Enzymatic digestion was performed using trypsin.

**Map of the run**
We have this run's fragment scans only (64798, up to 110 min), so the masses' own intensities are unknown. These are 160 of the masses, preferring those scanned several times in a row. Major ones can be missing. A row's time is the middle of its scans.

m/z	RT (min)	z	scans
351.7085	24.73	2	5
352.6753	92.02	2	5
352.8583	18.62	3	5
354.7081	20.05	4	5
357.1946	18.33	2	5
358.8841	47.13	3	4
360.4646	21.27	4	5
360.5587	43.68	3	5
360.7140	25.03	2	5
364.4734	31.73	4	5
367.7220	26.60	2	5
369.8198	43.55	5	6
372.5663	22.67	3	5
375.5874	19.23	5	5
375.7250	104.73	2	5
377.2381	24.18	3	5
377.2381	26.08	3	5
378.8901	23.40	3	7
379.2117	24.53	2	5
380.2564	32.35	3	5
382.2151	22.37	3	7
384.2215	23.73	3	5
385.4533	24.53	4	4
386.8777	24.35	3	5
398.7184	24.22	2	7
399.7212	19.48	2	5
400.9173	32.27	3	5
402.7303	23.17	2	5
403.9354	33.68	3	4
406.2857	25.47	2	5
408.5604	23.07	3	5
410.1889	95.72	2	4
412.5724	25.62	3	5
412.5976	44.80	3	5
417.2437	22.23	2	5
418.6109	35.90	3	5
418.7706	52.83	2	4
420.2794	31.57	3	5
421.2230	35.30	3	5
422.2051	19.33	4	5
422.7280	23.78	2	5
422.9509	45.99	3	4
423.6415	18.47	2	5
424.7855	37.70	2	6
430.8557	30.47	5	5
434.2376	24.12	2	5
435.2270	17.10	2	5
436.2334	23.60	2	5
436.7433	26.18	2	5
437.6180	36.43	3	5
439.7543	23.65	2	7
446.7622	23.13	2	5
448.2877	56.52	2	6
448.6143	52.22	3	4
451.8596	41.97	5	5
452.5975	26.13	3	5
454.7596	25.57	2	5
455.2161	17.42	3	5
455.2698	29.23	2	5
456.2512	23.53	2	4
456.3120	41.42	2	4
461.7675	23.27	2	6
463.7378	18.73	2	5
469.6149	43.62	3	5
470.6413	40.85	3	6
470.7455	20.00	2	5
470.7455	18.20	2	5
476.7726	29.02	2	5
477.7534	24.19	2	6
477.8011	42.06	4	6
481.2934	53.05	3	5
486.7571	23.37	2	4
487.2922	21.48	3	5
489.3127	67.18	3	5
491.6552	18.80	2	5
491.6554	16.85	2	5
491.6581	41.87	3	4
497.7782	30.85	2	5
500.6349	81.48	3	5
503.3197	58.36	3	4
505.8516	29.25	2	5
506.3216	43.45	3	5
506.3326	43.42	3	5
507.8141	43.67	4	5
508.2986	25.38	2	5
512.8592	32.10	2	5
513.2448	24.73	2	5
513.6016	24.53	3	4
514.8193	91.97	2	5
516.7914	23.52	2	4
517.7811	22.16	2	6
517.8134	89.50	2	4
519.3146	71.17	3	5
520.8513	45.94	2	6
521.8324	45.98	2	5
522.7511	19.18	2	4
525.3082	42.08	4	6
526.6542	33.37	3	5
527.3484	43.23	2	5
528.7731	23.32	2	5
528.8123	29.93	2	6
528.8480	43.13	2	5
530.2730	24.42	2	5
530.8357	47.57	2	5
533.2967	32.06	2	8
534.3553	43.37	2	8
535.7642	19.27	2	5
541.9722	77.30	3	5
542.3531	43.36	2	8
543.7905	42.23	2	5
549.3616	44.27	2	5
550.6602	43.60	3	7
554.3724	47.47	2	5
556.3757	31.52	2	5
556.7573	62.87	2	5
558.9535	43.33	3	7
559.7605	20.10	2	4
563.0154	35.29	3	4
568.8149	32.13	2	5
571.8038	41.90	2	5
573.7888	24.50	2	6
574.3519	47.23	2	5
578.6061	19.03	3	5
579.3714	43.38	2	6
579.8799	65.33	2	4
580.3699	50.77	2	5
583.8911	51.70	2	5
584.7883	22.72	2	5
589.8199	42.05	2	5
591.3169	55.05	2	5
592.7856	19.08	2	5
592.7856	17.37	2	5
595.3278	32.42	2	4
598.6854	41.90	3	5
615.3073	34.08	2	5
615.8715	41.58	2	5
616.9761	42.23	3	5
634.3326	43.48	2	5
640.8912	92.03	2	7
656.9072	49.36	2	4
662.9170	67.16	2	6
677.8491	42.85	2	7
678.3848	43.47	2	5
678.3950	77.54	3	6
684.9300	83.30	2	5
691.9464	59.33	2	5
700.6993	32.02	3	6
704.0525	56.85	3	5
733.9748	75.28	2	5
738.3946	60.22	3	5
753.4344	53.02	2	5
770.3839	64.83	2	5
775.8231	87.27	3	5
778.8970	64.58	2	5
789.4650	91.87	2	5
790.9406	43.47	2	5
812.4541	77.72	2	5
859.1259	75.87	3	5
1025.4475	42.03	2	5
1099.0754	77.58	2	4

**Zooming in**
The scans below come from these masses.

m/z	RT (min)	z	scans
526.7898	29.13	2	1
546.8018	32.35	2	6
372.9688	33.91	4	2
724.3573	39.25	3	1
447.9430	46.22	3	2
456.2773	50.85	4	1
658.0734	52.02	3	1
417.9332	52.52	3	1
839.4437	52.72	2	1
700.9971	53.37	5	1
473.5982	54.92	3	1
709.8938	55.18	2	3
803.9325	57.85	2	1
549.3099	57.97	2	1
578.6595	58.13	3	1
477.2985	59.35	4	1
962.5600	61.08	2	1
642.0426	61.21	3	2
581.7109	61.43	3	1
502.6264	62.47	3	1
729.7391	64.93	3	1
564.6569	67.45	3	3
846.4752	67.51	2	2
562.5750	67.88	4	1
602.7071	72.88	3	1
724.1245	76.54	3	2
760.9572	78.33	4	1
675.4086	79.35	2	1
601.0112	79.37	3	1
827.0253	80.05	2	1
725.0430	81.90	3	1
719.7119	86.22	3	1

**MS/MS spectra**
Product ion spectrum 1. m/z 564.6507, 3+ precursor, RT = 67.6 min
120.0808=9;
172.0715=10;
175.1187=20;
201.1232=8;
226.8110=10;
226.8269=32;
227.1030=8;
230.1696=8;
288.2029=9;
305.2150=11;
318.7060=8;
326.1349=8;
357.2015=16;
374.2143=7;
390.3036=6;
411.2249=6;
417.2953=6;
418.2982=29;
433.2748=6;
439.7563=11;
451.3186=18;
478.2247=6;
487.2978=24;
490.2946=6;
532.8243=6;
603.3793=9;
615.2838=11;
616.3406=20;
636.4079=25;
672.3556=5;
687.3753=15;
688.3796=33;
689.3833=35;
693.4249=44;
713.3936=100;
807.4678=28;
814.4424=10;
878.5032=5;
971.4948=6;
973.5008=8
Top candidate: [+304.2071]-LFAGNATPELAQR 99%
Fragment ions: [(175.1187, "y1+"), (374.2143, "y3+"), (487.2978, "y4+"), (616.3406, "y5+"), (713.3936, "y6+"), (357.2015, "y6++"), (814.4424, "y7+"), (418.2982, "b1+"), (636.4079, "b3+"), (693.4249, "b4+"), (807.4678, "b5+"), (878.5032, "b6+"), (390.3036, "a1+"), (172.0715, "GN internal"), (227.1030, "PE internal"), (411.2249, "PELA internal"), (120.0808, "imm. F"), (305.2150, "intact tag")]

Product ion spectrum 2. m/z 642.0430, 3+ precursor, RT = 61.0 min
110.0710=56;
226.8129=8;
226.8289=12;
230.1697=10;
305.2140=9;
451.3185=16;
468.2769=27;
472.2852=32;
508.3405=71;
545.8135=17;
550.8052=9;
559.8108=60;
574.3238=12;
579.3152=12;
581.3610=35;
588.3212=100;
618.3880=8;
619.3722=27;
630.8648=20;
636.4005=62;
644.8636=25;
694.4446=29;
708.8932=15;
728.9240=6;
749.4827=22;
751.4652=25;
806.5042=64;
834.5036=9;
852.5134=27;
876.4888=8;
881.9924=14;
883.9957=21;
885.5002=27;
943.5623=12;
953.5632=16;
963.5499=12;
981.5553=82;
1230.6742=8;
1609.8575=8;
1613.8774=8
Top candidate: [+304.2071]-YLLGTEHGIQGK[+304.2071] 99%
Fragment ions: [(451.3185, "y1+"), (508.3405, "y2+"), (636.4005, "y3+"), (749.4827, "y4+"), (806.5042, "y5+"), (943.5623, "y6+"), (472.2852, "y6++"), (1230.6742, "y9+"), (728.9240, "y11++"), (468.2769, "b1+"), (581.3610, "b2+"), (694.4446, "b3+"), (751.4652, "b4+"), (852.5134, "b5+"), (981.5553, "b6+"), (559.8108, "b7++"), (588.3212, "b8++"), (644.8636, "b9++"), (708.8932, "b10++"), (618.3880, "y3-H2O+"), (619.3722, "y3-NH3+"), (834.5036, "b5-H2O+"), (963.5499, "b6-H2O+"), (550.8052, "b7-H2O++"), (579.3152, "b8-H2O++"), (953.5632, "a6+"), (110.0710, "imm. H"), (305.2140, "intact tag")]

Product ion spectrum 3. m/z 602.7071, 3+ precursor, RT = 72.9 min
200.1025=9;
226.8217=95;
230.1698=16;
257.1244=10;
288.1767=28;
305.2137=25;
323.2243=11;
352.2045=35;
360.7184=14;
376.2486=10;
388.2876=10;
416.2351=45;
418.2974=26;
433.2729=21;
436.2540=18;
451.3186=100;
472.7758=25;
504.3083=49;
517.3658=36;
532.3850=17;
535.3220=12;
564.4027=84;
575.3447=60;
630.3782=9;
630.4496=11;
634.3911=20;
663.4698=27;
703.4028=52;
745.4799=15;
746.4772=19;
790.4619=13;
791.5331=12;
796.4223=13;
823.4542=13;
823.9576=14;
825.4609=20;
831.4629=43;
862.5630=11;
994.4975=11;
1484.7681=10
Top candidate: [+304.2071]-QAAQQLAQVLK[+304.2071] 99%
Fragment ions: [(451.3186, "y1+"), (564.4027, "y2+"), (663.4698, "y3+"), (791.5331, "y4+"), (862.5630, "y5+"), (433.2729, "b1+"), (504.3083, "b2+"), (575.3447, "b3+"), (703.4028, "b4+"), (831.4629, "b5+"), (200.1025, "AQ internal"), (257.1244, "QQ internal"), (305.2137, "intact tag")]

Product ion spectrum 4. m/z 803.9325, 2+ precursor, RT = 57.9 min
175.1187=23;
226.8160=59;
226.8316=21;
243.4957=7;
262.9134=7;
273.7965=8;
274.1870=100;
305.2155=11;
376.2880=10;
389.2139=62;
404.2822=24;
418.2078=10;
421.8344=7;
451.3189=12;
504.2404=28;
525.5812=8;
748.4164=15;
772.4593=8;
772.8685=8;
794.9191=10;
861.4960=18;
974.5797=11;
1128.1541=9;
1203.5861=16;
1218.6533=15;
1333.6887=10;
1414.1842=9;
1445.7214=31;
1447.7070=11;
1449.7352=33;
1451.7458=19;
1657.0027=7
Top candidate: [+304.2071]-VGGTELIEN[+0.9840]DVR 99%
Fragment ions: [(175.1187, "y1+"), (274.1870, "y2+"), (389.2139, "y3+"), (504.2404, "y4+"), (1203.5861, "y11+"), (404.2822, "b1+"), (748.4164, "b5+"), (861.4960, "b6+"), (974.5797, "b7+"), (1218.6533, "b9+"), (1333.6887, "b10+"), (376.2880, "a1+"), (305.2155, "intact tag")]

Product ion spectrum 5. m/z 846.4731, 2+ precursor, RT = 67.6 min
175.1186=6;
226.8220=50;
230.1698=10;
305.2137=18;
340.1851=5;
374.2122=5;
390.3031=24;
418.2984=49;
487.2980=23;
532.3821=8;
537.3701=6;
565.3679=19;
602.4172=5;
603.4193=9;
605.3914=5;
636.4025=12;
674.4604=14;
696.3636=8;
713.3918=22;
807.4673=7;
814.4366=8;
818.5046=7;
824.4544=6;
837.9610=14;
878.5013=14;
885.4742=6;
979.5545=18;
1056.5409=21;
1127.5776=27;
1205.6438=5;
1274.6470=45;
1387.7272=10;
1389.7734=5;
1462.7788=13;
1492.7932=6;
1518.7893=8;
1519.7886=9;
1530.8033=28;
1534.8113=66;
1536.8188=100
The same neutral mass as scan 1, at another charge and at about the same time. Recurring here: scan 1's b3+, b5+, b6+, y1+, y3+, y4+, y6+ and y7+.
Top candidate: [+304.2071]-LFAGNATPELAQR 99%
Fragment ions: [(175.1186, "y1+"), (374.2122, "y3+"), (487.2980, "y4+"), (713.3918, "y6+"), (814.4366, "y7+"), (885.4742, "y8+"), (1056.5409, "y10+"), (1127.5776, "y11+"), (1274.6470, "y12+"), (418.2984, "b1+"), (565.3679, "b2+"), (636.4025, "b3+"), (807.4673, "b5+"), (878.5013, "b6+"), (979.5545, "b7+"), (1205.6438, "b9+"), (1389.7734, "b11+"), (696.3636, "y6-NH3+"), (390.3031, "a1+"), (537.3701, "a2+"), (837.9610, "parent-NH3++"), (340.1851, "PEL internal"), (305.2137, "intact tag")]

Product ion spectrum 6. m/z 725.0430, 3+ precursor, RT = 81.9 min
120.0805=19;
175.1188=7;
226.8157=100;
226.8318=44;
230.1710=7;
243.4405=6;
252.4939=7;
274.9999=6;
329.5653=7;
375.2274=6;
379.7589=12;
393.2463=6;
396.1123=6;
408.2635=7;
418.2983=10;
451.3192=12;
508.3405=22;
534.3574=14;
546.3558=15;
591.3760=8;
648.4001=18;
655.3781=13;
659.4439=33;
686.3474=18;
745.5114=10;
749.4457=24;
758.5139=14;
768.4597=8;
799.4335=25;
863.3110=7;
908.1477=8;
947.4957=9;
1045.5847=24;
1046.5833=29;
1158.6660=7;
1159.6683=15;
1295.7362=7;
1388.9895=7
Top candidate: [+304.2071]-MSYLFNESELM[+15.9949]GK[+304.2071] 99%
Fragment ions: [(451.3192, "y1+"), (508.3405, "y2+"), (655.3781, "y3+"), (768.4597, "y4+"), (686.3474, "b3+"), (799.4335, "b4+"), (591.3760, "y3-CH4SO+"), (408.2635, "a1+"), (120.0805, "imm. F")]

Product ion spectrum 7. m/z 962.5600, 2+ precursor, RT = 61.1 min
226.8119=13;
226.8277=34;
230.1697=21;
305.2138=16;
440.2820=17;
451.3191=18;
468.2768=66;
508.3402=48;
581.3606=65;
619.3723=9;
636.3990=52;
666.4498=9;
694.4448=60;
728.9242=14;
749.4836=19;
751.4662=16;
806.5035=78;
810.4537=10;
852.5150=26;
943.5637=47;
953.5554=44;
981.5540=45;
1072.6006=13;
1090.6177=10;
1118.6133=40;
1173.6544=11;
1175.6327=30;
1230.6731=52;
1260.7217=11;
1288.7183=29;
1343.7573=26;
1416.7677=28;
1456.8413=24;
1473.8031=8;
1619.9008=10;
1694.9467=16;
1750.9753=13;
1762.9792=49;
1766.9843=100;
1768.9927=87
Same neutral mass as scan 2, at another charge and at about the same time. Shared peaks include scan 2's y1+, y2+, y3+, y4+, y5+, y6+, y9+ and y11++.
Top candidate: [+304.2071]-YLLGTEHGIQGK[+304.2071] 99%
Fragment ions: [(451.3191, "y1+"), (508.3402, "y2+"), (636.3990, "y3+"), (749.4836, "y4+"), (806.5035, "y5+"), (943.5637, "y6+"), (1072.6006, "y7+"), (1173.6544, "y8+"), (1230.6731, "y9+"), (1343.7573, "y10+"), (1456.8413, "y11+"), (728.9242, "y11++"), (468.2768, "b1+"), (581.3606, "b2+"), (694.4448, "b3+"), (751.4662, "b4+"), (852.5150, "b5+"), (981.5540, "b6+"), (1118.6133, "b7+"), (1175.6327, "b8+"), (1288.7183, "b9+"), (1416.7677, "b10+"), (1473.8031, "b11+"), (619.3723, "y3-NH3+"), (440.2820, "a1+"), (666.4498, "a3+"), (1090.6177, "a7+"), (1260.7217, "a9+"), (953.5554, "parent-H2O++"), (305.2138, "intact tag")]

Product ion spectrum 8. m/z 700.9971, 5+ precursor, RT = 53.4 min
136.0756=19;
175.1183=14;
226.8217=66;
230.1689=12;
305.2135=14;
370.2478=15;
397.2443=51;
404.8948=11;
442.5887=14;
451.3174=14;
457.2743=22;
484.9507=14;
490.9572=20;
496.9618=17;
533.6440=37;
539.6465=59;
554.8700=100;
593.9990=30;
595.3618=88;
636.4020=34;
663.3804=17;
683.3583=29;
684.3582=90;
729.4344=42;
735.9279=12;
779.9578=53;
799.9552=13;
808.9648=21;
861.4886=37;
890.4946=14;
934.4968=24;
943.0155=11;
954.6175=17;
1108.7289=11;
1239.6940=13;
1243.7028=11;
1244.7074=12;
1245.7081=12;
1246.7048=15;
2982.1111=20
Top candidate: [+304.2071]-SHLK[+304.2071]DPTTQYYTGEYPK[+304.2071]QK[+304.2071] 99%
Fragment ions: [(451.3174, "y1+"), (1108.7289, "y4+"), (554.8700, "y4++"), (370.2478, "y4+++"), (636.4020, "y5++"), (729.4344, "y7++"), (779.9578, "y8++"), (861.4886, "y9++"), (943.0155, "y10++"), (595.3618, "b5++"), (397.2443, "b5+++"), (496.9618, "b8+++"), (808.9648, "b9++"), (539.6465, "b9+++"), (890.4946, "b10++"), (593.9990, "b10+++"), (934.4968, "y10-NH3++"), (735.9279, "b8-H2O++"), (799.9552, "b9-H2O++"), (136.0756, "imm. Y"), (305.2135, "intact tag")]

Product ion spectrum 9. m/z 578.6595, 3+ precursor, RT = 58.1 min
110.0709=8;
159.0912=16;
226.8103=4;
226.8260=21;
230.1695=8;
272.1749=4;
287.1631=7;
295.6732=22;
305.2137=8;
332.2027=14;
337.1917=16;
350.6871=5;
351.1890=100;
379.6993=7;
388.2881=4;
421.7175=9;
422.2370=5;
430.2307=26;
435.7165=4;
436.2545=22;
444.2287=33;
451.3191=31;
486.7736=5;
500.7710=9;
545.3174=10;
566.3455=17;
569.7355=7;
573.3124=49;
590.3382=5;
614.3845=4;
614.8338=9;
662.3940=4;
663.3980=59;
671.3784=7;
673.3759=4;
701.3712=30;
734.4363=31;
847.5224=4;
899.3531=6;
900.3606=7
Top candidate: [+304.2071]-MHQWIAPDK[+304.2071] 99%
Fragment ions: [(451.3191, "y1+"), (566.3455, "y2+"), (663.3980, "y3+"), (332.2027, "y3++"), (734.4363, "y4+"), (847.5224, "y5+"), (436.2545, "b1+"), (573.3124, "b2+"), (287.1631, "b2++"), (701.3712, "b3+"), (351.1890, "b3++"), (444.2287, "b4++"), (500.7710, "b5++"), (435.7165, "b4-NH3++"), (545.3174, "a2+"), (673.3759, "a3+"), (110.0709, "imm. H"), (159.0912, "imm. W"), (305.2137, "intact tag")]

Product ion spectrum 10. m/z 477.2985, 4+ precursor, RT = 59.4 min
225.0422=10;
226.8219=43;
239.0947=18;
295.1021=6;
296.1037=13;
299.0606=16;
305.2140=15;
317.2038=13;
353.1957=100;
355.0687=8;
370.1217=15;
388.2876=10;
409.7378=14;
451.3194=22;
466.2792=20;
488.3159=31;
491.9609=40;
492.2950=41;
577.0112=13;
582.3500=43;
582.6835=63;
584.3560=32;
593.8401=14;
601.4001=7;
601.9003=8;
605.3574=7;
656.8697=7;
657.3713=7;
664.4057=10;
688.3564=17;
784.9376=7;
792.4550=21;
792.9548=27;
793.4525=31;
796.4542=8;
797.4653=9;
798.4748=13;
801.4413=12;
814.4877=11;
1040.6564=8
Top candidate: [+304.2071]-REDLIPSALRK[+304.2071] 99%
Fragment ions: [(451.3194, "y1+"), (488.3159, "y6++"), (601.4001, "y8++"), (353.1957, "b3++"), (409.7378, "b4++"), (466.2792, "b5++"), (593.8401, "b8++"), (688.3564, "b3-NH3+"), (801.4413, "b4-NH3+"), (305.2140, "intact tag"), (601.9003, "y8++ isotope")]

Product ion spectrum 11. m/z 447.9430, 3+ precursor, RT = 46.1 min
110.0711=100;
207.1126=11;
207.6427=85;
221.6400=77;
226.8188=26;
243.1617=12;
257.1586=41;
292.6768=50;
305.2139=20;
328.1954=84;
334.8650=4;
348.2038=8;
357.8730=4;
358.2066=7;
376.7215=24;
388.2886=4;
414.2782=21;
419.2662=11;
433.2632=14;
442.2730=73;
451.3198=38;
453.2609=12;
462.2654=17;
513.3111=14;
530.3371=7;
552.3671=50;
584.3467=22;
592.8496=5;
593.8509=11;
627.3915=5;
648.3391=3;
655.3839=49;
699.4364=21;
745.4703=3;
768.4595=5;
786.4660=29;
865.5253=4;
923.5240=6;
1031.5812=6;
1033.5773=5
Top candidate: unidentified
Seems to contain ions of: [+304.2071]-HAAAPLHSFTK[+304.2071]/4 at m/z 447.77, with y1+ 451.3198, b2+ 513.3111, y2+ 552.3671, b3+ 584.3467, b4+ 655.3839, y3+ 699.4364, y4+ 786.4660, b6+ 865.5253, y5+ 923.5240

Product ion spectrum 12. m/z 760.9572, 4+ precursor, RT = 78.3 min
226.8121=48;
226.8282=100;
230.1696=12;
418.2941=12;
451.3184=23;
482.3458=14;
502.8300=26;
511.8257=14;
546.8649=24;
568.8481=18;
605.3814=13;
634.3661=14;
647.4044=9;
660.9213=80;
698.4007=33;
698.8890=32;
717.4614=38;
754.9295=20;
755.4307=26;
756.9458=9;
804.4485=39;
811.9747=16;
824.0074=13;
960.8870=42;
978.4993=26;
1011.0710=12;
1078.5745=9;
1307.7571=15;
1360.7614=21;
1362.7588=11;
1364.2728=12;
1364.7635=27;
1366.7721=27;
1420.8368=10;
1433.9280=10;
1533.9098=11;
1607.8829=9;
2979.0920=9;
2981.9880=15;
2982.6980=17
Top candidate: [+304.2071]-K[+304.2071]ILELDIPDGEYYK[+304.2071]K[+304.2071] 99%
Fragment ions: [(451.3184, "y1+"), (605.3814, "y4++"), (698.4007, "y6++"), (1607.8829, "y8+"), (804.4485, "y8++"), (482.3458, "b3++"), (546.8649, "b4++"), (660.9213, "b6++"), (1433.9280, "b7+"), (717.4614, "b7++")]

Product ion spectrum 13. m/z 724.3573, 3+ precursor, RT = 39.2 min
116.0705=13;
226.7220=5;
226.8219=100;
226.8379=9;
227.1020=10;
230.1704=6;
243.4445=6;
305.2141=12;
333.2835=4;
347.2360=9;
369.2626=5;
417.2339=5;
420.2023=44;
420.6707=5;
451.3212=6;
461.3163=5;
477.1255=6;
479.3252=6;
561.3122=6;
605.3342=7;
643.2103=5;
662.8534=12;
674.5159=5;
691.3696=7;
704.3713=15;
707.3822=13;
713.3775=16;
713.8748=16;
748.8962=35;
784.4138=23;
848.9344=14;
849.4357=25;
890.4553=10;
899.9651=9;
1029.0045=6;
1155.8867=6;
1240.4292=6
Top candidate: [+304.2071]-K[+304.2071]NQDDDTAAETEEP 98%
Fragment ions: [(116.0705, "y1+"), (369.2626, "b1++"), (605.3342, "b5++"), (662.8534, "b6++"), (713.3775, "b7++"), (748.8962, "b8++"), (784.4138, "b9++"), (848.9344, "b10++"), (227.1020, "y2-H2O+"), (704.3713, "b7-H2O++"), (890.4553, "b11-H2O++"), (305.2141, "intact tag"), (713.8748, "b7++ isotope"), (849.4357, "b10++ isotope")]

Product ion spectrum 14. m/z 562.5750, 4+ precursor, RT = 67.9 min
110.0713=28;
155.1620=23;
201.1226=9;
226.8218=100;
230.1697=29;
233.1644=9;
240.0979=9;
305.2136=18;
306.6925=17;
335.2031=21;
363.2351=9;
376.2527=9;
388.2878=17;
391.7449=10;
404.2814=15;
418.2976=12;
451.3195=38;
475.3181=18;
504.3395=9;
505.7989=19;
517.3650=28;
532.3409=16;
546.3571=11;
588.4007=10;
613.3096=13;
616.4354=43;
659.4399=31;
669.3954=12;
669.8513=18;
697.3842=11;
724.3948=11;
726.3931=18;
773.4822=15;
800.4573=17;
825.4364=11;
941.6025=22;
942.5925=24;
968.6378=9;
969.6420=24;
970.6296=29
Top candidate: [+304.2071]-VALAHLLNREEMN[+0.9840]K[+304.2071] 95%
Fragment ions: [(451.3195, "y1+"), (697.3842, "y3+"), (613.3096, "y7++"), (669.8513, "y8++"), (726.3931, "y9++"), (404.2814, "b1+"), (475.3181, "b2+"), (588.4007, "b3+"), (659.4399, "b4+"), (110.0713, "imm. H"), (305.2136, "intact tag")]

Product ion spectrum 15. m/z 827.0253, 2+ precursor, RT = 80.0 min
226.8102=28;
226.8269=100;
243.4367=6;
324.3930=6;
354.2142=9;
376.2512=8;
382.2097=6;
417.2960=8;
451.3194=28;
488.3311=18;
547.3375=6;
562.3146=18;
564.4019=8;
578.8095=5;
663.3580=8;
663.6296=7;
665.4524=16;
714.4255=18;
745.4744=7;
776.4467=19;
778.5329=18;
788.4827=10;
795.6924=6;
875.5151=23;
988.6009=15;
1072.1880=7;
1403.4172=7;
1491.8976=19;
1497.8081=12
Top candidate: [+304.2071]-AADTLVITLK[+304.2071] 99%
Fragment ions: [(451.3194, "y1+"), (564.4019, "y2+"), (665.4524, "y3+"), (778.5329, "y4+"), (376.2512, "b1+"), (562.3146, "b3+"), (663.3580, "b4+"), (776.4467, "b5+"), (875.5151, "b6+"), (988.6009, "b7+")]

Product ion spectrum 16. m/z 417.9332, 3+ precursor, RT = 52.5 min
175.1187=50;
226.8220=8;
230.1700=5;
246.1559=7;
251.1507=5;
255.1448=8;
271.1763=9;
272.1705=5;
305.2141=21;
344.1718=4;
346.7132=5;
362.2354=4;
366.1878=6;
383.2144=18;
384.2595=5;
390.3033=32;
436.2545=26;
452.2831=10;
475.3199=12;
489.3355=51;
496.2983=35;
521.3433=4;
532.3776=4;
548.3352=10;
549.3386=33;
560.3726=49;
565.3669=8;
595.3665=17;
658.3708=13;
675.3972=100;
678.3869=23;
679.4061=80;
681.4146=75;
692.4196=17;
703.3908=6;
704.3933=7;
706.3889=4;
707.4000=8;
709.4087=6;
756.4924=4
Top candidate: [+304.2071]-LAAPVLHAR 99%
Fragment ions: [(175.1187, "y1+"), (246.1559, "y2+"), (383.2144, "y3+"), (496.2983, "y4+"), (595.3665, "y5+"), (692.4196, "y6+"), (346.7132, "y6++"), (489.3355, "b2+"), (560.3726, "b3+"), (756.4924, "b5+"), (366.1878, "y3-NH3+"), (675.3972, "y6-NH3+"), (390.3033, "a1+"), (532.3776, "a3+"), (251.1507, "LH internal"), (305.2141, "intact tag")]

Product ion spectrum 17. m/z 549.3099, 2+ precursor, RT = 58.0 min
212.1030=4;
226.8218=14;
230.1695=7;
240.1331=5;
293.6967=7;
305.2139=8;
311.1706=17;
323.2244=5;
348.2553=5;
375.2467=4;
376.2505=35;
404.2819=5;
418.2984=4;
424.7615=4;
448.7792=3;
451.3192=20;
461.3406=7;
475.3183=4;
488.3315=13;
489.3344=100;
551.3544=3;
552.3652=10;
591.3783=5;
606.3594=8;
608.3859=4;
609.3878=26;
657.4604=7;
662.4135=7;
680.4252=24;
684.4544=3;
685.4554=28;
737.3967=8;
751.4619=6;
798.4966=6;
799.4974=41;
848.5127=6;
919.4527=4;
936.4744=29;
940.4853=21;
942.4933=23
Top candidate: [+304.2071]-GLMMVSR 80%
Fragment ions: [(475.3183, "b2+"), (606.3594, "b3+"), (737.3967, "b4+"), (305.2139, "intact tag")]
Probably co-isolated: [+304.2071]-AIPVNPAAGTK[+304.2071]/3 at m/z 549.67, with y1+ 451.3192, b2+ 489.3344, y2+ 552.3652, y3+ 609.3878, y4+ 680.4252, b4+ 685.4554, y5+ 751.4619, b5+ 799.4974, y6+ 848.5127

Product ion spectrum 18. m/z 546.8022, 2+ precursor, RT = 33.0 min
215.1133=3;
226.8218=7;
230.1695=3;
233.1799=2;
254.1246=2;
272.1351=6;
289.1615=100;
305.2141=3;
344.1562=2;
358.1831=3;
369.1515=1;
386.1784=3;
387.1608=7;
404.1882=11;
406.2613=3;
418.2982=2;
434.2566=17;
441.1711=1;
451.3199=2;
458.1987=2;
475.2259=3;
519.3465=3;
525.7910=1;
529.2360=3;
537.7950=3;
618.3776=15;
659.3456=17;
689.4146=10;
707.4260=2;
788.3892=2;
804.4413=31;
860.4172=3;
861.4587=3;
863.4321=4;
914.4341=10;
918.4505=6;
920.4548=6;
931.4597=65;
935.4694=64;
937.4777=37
Top candidate: [+304.2071]-EIAAN[+0.9840]GGR 99%
Fragment ions: [(289.1615, "y3+"), (404.1882, "y4+"), (475.2259, "y5+"), (659.3456, "y7+"), (434.2566, "b1+"), (618.3776, "b3+"), (689.4146, "b4+"), (804.4413, "b5+"), (861.4587, "b6+"), (215.1133, "y2-NH3+"), (272.1351, "y3-NH3+"), (386.1784, "y4-H2O+"), (387.1608, "y4-NH3+"), (458.1987, "y5-NH3+"), (529.2360, "y6-NH3+"), (406.2613, "a1+"), (519.3465, "a2+"), (537.7950, "parent-H2O++"), (305.2141, "intact tag")]

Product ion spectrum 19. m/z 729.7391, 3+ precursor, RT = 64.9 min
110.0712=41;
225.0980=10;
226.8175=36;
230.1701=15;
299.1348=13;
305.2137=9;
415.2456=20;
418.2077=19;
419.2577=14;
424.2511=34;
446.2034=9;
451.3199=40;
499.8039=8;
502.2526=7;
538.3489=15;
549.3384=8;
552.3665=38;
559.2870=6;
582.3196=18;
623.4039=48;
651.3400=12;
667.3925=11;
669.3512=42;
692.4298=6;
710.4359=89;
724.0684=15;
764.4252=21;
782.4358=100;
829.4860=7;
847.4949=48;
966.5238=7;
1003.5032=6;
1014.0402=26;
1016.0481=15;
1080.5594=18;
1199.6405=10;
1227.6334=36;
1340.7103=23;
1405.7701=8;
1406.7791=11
Top candidate: [+304.2071]-NYSLPSGGFIHSATK[+304.2071] 99%
Fragment ions: [(451.3199, "y1+"), (552.3665, "y2+"), (623.4039, "y3+"), (710.4359, "y4+"), (847.4949, "y5+"), (424.2511, "y5++"), (1405.7701, "y11+"), (419.2577, "b1+"), (582.3196, "b2+"), (669.3512, "b3+"), (782.4358, "b4+"), (966.5238, "b6+"), (1080.5594, "b8+"), (1227.6334, "b9+"), (1340.7103, "b10+"), (692.4298, "y4-H2O+"), (829.4860, "y5-H2O+"), (415.2456, "y5-H2O++"), (651.3400, "b3-H2O+"), (764.4252, "b4-H2O+"), (1199.6405, "a9+"), (724.0684, "parent-NH3+++"), (225.0980, "HS internal"), (299.1348, "PSGG internal"), (446.2034, "PSGGF internal"), (559.2870, "PSGGFI internal"), (110.0712, "imm. H"), (305.2137, "intact tag"), (1406.7791, "y11+ isotope")]

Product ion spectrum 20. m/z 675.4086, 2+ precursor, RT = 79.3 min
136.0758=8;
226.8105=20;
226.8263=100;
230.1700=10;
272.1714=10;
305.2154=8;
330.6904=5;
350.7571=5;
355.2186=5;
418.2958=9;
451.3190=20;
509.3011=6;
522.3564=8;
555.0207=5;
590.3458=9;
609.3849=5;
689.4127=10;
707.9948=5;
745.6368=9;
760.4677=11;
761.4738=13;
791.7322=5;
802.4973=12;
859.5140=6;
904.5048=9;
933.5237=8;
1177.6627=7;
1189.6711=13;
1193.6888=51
Top candidate: [+304.2071]-LGDVIYIPR 50% / [+304.2071]-LGDVLYIPR 50%
Fragment ions (top candidate): [(272.1714, "y2+"), (760.4677, "y6+"), (418.2958, "b1+"), (590.3458, "b3+"), (689.4127, "b4+"), (802.4973, "b5+"), (136.0758, "imm. Y"), (305.2154, "intact tag")]

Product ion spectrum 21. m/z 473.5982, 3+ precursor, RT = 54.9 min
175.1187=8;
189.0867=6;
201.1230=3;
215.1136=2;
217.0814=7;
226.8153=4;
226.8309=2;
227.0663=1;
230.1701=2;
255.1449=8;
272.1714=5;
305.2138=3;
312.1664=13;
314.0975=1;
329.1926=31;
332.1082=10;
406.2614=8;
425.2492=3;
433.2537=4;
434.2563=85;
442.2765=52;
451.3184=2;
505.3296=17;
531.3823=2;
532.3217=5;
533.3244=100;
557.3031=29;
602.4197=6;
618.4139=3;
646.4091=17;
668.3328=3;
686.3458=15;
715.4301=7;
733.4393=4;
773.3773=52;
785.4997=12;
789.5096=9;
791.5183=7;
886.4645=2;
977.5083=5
Top candidate: [+304.2071]-EVISEDIGPR 99%
Fragment ions: [(175.1187, "y1+"), (272.1714, "y2+"), (329.1926, "y3+"), (442.2765, "y4+"), (557.3031, "y5+"), (686.3458, "y6+"), (773.3773, "y7+"), (886.4645, "y8+"), (434.2563, "b1+"), (533.3244, "b2+"), (646.4091, "b3+"), (733.4393, "b4+"), (977.5083, "b6+"), (255.1449, "y2-NH3+"), (312.1664, "y3-NH3+"), (425.2492, "y4-NH3+"), (668.3328, "y6-H2O+"), (715.4301, "b4-H2O+"), (406.2614, "a1+"), (505.3296, "a2+"), (618.4139, "a3+"), (189.0867, "SE-CO internal"), (201.1230, "IS internal"), (217.0814, "SE internal"), (314.0975, "SED-H2O internal"), (332.1082, "SED internal"), (305.2138, "intact tag")]

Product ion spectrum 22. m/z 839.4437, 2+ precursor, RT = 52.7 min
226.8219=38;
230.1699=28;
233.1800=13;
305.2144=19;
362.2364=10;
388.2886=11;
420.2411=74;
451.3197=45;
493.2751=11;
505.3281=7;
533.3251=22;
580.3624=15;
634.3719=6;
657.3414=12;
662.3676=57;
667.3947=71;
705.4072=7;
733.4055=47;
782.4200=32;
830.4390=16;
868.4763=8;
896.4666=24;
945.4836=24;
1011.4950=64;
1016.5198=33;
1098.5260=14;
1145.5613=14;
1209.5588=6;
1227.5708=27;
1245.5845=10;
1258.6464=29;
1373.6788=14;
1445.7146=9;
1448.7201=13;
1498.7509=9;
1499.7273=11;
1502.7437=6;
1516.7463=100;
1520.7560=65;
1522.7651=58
Top candidate: [+304.2071]-DIEAYDSEK[+304.2071] 99%
Fragment ions: [(451.3197, "y1+"), (580.3624, "y2+"), (667.3947, "y3+"), (782.4200, "y4+"), (945.4836, "y5+"), (1016.5198, "y6+"), (1145.5613, "y7+"), (1258.6464, "y8+"), (420.2411, "b1+"), (533.3251, "b2+"), (662.3676, "b3+"), (733.4055, "b4+"), (896.4666, "b5+"), (1011.4950, "b6+"), (1098.5260, "b7+"), (1227.5708, "b8+"), (1209.5588, "b8-H2O+"), (505.3281, "a2+"), (634.3719, "a3+"), (705.4072, "a4+"), (868.4763, "a5+"), (830.4390, "parent-H2O++"), (305.2144, "intact tag")]

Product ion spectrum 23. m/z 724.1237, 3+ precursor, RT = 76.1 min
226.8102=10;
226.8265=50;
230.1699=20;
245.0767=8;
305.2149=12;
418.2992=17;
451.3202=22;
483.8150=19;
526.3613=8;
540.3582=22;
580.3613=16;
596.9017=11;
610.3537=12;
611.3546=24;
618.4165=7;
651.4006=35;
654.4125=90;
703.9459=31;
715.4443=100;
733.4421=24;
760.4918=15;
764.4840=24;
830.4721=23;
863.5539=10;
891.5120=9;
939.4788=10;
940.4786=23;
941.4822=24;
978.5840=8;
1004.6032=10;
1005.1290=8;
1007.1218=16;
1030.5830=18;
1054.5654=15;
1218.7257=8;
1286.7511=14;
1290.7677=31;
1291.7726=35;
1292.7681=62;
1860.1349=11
Top candidate: [+304.2071]-K[+304.2071]TQLIDVIAEK[+304.2071] 99%
Fragment ions: [(451.3202, "y1+"), (580.3613, "y2+"), (651.4006, "y3+"), (764.4840, "y4+"), (863.5539, "y5+"), (978.5840, "y6+"), (483.8150, "b3++"), (540.3582, "b4++"), (596.9017, "b5++"), (654.4125, "b6++"), (703.9459, "b7++"), (760.4918, "b8++"), (305.2149, "intact tag")]

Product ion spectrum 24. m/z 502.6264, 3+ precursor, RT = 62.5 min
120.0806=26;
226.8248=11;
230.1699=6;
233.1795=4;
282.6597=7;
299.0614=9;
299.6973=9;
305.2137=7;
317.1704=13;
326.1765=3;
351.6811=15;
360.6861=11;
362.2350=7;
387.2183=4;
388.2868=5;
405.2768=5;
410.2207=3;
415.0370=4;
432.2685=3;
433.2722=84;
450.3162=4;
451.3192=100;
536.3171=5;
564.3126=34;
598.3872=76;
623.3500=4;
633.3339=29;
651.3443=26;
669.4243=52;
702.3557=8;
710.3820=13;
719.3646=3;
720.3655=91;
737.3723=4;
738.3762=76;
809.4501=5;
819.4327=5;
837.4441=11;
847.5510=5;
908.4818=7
Top candidate: [+304.2071]-GAMSSVAFK[+304.2071] 99%
Fragment ions: [(451.3192, "y1+"), (598.3872, "y2+"), (299.6973, "y2++"), (669.4243, "y3+"), (362.2350, "b1+"), (433.2722, "b2+"), (564.3126, "b3+"), (651.3443, "b4+"), (738.3762, "b5+"), (837.4441, "b6+"), (908.4818, "b7+"), (633.3339, "b4-H2O+"), (720.3655, "b5-H2O+"), (819.4327, "b6-H2O+"), (405.2768, "a2+"), (536.3171, "a3+"), (623.3500, "a4+"), (710.3820, "a5+"), (809.4501, "a6+"), (120.0806, "imm. F"), (305.2137, "intact tag")]

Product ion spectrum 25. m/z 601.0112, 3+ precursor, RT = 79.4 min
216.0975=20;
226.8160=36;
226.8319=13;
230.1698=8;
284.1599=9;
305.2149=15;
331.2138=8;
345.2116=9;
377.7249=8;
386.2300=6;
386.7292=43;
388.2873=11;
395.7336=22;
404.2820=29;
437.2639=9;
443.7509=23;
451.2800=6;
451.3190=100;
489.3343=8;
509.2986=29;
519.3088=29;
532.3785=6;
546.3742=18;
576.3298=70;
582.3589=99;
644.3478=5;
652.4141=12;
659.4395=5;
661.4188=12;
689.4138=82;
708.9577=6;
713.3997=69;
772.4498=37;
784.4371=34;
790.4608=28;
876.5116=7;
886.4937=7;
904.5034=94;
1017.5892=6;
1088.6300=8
Top candidate: [+304.2071]-VN[+0.9840]GITNLAMMK[+304.2071] 99%
Fragment ions: [(451.3190, "y1+"), (582.3589, "y2+"), (713.3997, "y3+"), (784.4371, "y4+"), (404.2820, "b1+"), (519.3088, "b2+"), (576.3298, "b3+"), (689.4138, "b4+"), (790.4608, "b5+"), (904.5034, "b6+"), (1017.5892, "b7+"), (1088.6300, "b8+"), (772.4498, "b5-H2O+"), (886.4937, "b6-H2O+"), (661.4188, "a4+"), (876.5116, "a6+"), (216.0975, "TN internal"), (305.2149, "intact tag")]

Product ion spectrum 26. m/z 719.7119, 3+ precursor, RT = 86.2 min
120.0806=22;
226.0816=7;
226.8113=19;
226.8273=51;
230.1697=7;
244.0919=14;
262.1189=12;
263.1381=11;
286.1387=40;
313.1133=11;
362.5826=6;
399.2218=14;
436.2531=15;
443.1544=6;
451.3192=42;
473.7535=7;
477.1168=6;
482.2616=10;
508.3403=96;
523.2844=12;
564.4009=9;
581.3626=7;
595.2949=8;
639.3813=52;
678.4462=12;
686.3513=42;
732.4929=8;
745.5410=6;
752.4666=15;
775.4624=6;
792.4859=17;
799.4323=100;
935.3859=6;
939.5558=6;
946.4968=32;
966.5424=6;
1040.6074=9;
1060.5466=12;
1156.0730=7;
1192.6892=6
Against scan 6, the neutral mass is about 15.99 Da lighter. Shared peaks include scan 6's b3+, b4+, y1+ and y2+. Shifted by that mass: that scan's y3+ to 639.3813, y4+ to 752.4666.
Top candidate: [+304.2071]-MSYLFNESELMGK[+304.2071] 99%
Fragment ions: [(451.3192, "y1+"), (508.3403, "y2+"), (639.3813, "y3+"), (752.4666, "y4+"), (436.2531, "b1+"), (523.2844, "b2+"), (686.3513, "b3+"), (799.4323, "b4+"), (946.4968, "b5+"), (1060.5466, "b6+"), (226.0816, "NE-H2O internal"), (244.0919, "NE internal"), (262.1189, "FN internal"), (120.0806, "imm. F")]

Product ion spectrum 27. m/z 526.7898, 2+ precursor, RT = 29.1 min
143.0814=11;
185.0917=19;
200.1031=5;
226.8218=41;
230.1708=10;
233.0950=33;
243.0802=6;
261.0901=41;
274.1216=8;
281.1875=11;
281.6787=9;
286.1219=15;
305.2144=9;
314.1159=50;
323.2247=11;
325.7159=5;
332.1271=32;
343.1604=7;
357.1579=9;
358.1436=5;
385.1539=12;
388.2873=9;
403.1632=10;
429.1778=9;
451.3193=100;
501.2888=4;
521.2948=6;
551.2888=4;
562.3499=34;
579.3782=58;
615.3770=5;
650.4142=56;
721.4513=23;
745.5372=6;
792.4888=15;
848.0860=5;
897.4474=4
Top candidate: EMAAAQK[+304.2071] 99%
Fragment ions: [(451.3193, "y1+"), (579.3782, "y2+"), (650.4142, "y3+"), (721.4513, "y4+"), (792.4888, "y5+"), (261.0901, "b2+"), (332.1271, "b3+"), (403.1632, "b4+"), (562.3499, "y2-NH3+"), (243.0802, "b2-H2O+"), (314.1159, "b3-H2O+"), (385.1539, "b4-H2O+"), (233.0950, "a2+"), (143.0814, "AA internal"), (200.1031, "AQ internal"), (274.1216, "MAA internal"), (305.2144, "intact tag")]

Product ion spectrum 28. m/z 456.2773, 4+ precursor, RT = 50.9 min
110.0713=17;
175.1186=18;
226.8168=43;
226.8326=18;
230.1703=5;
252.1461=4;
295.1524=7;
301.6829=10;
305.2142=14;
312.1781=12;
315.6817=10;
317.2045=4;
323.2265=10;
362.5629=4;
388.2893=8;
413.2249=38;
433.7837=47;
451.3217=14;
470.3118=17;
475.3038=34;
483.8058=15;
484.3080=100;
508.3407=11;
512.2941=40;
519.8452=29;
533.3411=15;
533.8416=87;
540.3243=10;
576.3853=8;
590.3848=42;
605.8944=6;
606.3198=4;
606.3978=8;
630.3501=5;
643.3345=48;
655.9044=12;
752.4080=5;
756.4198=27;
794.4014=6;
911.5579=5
Top candidate: [+304.2071]-EK[+304.2071]TVLMVTHR 99%
Fragment ions: [(175.1186, "y1+"), (312.1781, "y2+"), (413.2249, "y3+"), (512.2941, "y4+"), (643.3345, "y5+"), (756.4198, "y6+"), (433.7837, "b2++"), (484.3080, "b3++"), (533.8416, "b4++"), (590.3848, "b5++"), (655.9044, "b6++"), (295.1524, "y2-NH3+"), (475.3038, "b3-H2O++"), (110.0713, "imm. H"), (305.2142, "intact tag")]

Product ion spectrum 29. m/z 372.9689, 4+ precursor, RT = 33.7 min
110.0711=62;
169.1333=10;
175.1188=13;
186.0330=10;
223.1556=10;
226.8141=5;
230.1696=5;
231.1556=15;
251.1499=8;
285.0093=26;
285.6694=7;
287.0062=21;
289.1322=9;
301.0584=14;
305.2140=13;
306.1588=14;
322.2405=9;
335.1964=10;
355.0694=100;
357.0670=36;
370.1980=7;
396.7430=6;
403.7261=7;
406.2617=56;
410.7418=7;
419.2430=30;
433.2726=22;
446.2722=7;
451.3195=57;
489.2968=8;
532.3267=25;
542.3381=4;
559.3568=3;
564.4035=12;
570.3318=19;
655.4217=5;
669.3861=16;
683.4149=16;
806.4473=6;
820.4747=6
Top candidate: [+304.2071]-QHIHHLIMR 99%
Fragment ions: [(175.1188, "y1+"), (306.1588, "y2+"), (419.2430, "y3+"), (532.3267, "y4+"), (669.3861, "y5+"), (335.1964, "y5++"), (806.4473, "y6+"), (403.7261, "y6++"), (433.2726, "b1+"), (570.3318, "b2+"), (285.6694, "b2++"), (683.4149, "b3+"), (820.4747, "b4+"), (410.7418, "b4++"), (289.1322, "y2-NH3+"), (542.3381, "a2+"), (655.4217, "a3+"), (110.0711, "imm. H"), (305.2140, "intact tag")]

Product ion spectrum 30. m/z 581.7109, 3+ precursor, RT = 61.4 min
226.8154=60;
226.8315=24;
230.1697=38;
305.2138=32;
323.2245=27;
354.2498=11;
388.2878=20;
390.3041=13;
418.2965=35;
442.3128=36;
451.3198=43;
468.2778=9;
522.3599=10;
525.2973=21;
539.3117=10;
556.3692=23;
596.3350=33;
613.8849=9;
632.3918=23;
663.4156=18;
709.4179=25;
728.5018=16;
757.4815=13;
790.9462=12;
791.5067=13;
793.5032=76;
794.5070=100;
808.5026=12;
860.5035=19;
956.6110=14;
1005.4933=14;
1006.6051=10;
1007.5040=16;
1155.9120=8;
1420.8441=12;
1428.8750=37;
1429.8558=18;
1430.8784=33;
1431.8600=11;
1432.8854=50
Top candidate: [+304.2071]-IVDIDK[+304.2071]K[+304.2071] 85%
Fragment ions: [(451.3198, "y1+"), (442.3128, "y2++"), (556.3692, "y4++"), (613.8849, "y5++"), (663.4156, "y6++"), (418.2965, "b1+"), (632.3918, "b3+"), (860.5035, "b5+"), (390.3041, "a1+"), (305.2138, "intact tag")]

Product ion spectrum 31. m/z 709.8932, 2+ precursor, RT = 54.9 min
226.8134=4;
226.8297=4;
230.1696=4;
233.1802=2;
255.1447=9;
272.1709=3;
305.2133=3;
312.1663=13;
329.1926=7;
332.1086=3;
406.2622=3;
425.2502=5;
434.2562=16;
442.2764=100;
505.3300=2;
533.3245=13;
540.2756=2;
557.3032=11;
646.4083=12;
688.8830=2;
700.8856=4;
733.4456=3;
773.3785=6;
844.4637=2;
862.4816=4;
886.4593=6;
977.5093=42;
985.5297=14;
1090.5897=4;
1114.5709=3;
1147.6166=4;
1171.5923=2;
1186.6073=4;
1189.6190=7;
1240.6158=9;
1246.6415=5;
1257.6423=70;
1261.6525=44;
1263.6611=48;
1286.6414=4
The same neutral mass as scan 21, in a different charge state and at about the same time. The peaks in common include that scan's b4+, b6+, y2+, y3+, y4+, y5+, y7+ and y8+.
Top candidate: [+304.2071]-EVISEDIGPR 99%
Fragment ions: [(272.1709, "y2+"), (329.1926, "y3+"), (442.2764, "y4+"), (557.3032, "y5+"), (773.3785, "y7+"), (886.4593, "y8+"), (985.5297, "y9+"), (434.2562, "b1+"), (533.3245, "b2+"), (646.4083, "b3+"), (733.4456, "b4+"), (862.4816, "b5+"), (977.5093, "b6+"), (1090.5897, "b7+"), (1147.6166, "b8+"), (255.1447, "y2-NH3+"), (312.1663, "y3-NH3+"), (425.2502, "y4-NH3+"), (540.2756, "y5-NH3+"), (406.2622, "a1+"), (505.3300, "a2+"), (700.8856, "parent-H2O++"), (332.1086, "SED internal"), (305.2133, "intact tag")]

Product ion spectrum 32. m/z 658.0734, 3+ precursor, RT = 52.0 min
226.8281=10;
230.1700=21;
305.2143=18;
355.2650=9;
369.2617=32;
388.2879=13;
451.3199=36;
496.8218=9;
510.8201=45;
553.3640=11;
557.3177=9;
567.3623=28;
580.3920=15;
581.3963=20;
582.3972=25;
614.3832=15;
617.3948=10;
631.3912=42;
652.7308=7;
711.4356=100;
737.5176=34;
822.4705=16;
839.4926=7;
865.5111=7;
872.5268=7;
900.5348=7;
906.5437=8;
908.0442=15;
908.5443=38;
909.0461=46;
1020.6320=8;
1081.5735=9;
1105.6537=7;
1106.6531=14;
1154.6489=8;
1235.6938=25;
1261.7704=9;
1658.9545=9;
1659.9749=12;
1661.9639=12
Top candidate: [+304.2071]-K[+304.2071]PGEIQPYK[+304.2071] 99%
Fragment ions: [(451.3199, "y1+"), (614.3832, "y2+"), (711.4356, "y3+"), (839.4926, "y4+"), (1235.6938, "y8+"), (737.5176, "b1+"), (369.2617, "b1++"), (1020.6320, "b4+"), (510.8201, "b4++"), (567.3623, "b5++"), (1261.7704, "b6+"), (631.3912, "b6++"), (822.4705, "y4-NH3+"), (305.2143, "intact tag")]

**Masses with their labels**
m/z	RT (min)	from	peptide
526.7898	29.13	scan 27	EMAAAQK[+304.2071]
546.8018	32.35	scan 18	[+304.2071]-EIAAN[+0.9840]GGR
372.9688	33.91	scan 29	[+304.2071]-QHIHHLIMR
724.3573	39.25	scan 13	[+304.2071]-K[+304.2071]NQDDDTAAETEEP
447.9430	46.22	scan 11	no label
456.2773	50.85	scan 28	[+304.2071]-EK[+304.2071]TVLMVTHR
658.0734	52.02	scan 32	[+304.2071]-K[+304.2071]PGEIQPYK[+304.2071]
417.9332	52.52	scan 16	[+304.2071]-LAAPVLHAR
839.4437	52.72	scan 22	[+304.2071]-DIEAYDSEK[+304.2071]
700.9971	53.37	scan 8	[+304.2071]-SHLK[+304.2071]DPTTQYYTGEYPK[+304.2071]QK[+304.2071]
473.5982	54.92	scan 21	[+304.2071]-EVISEDIGPR
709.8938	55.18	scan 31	[+304.2071]-EVISEDIGPR
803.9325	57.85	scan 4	[+304.2071]-VGGTELIEN[+0.9840]DVR
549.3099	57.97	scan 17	[+304.2071]-GLMMVSR (uncertain)
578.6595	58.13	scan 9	[+304.2071]-MHQWIAPDK[+304.2071]
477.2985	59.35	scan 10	[+304.2071]-REDLIPSALRK[+304.2071]
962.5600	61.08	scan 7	[+304.2071]-YLLGTEHGIQGK[+304.2071]
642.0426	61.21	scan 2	[+304.2071]-YLLGTEHGIQGK[+304.2071]
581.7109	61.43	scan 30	[+304.2071]-IVDIDK[+304.2071]K[+304.2071]
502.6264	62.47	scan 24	[+304.2071]-GAMSSVAFK[+304.2071]
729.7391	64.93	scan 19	[+304.2071]-NYSLPSGGFIHSATK[+304.2071]
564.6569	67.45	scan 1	[+304.2071]-LFAGNATPELAQR
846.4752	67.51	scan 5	[+304.2071]-LFAGNATPELAQR
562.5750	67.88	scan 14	[+304.2071]-VALAHLLNREEMN[+0.9840]K[+304.2071]
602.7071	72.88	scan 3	[+304.2071]-QAAQQLAQVLK[+304.2071]
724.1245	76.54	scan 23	[+304.2071]-K[+304.2071]TQLIDVIAEK[+304.2071]
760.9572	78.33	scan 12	[+304.2071]-K[+304.2071]ILELDIPDGEYYK[+304.2071]K[+304.2071]
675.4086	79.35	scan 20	[+304.2071]-LGDVIYIPR (I or L uncertain)
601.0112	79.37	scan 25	[+304.2071]-VN[+0.9840]GITNLAMMK[+304.2071]
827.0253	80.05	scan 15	[+304.2071]-AADTLVITLK[+304.2071]
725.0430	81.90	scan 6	[+304.2071]-MSYLFNESELM[+15.9949]GK[+304.2071]
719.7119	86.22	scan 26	[+304.2071]-MSYLFNESELMGK[+304.2071]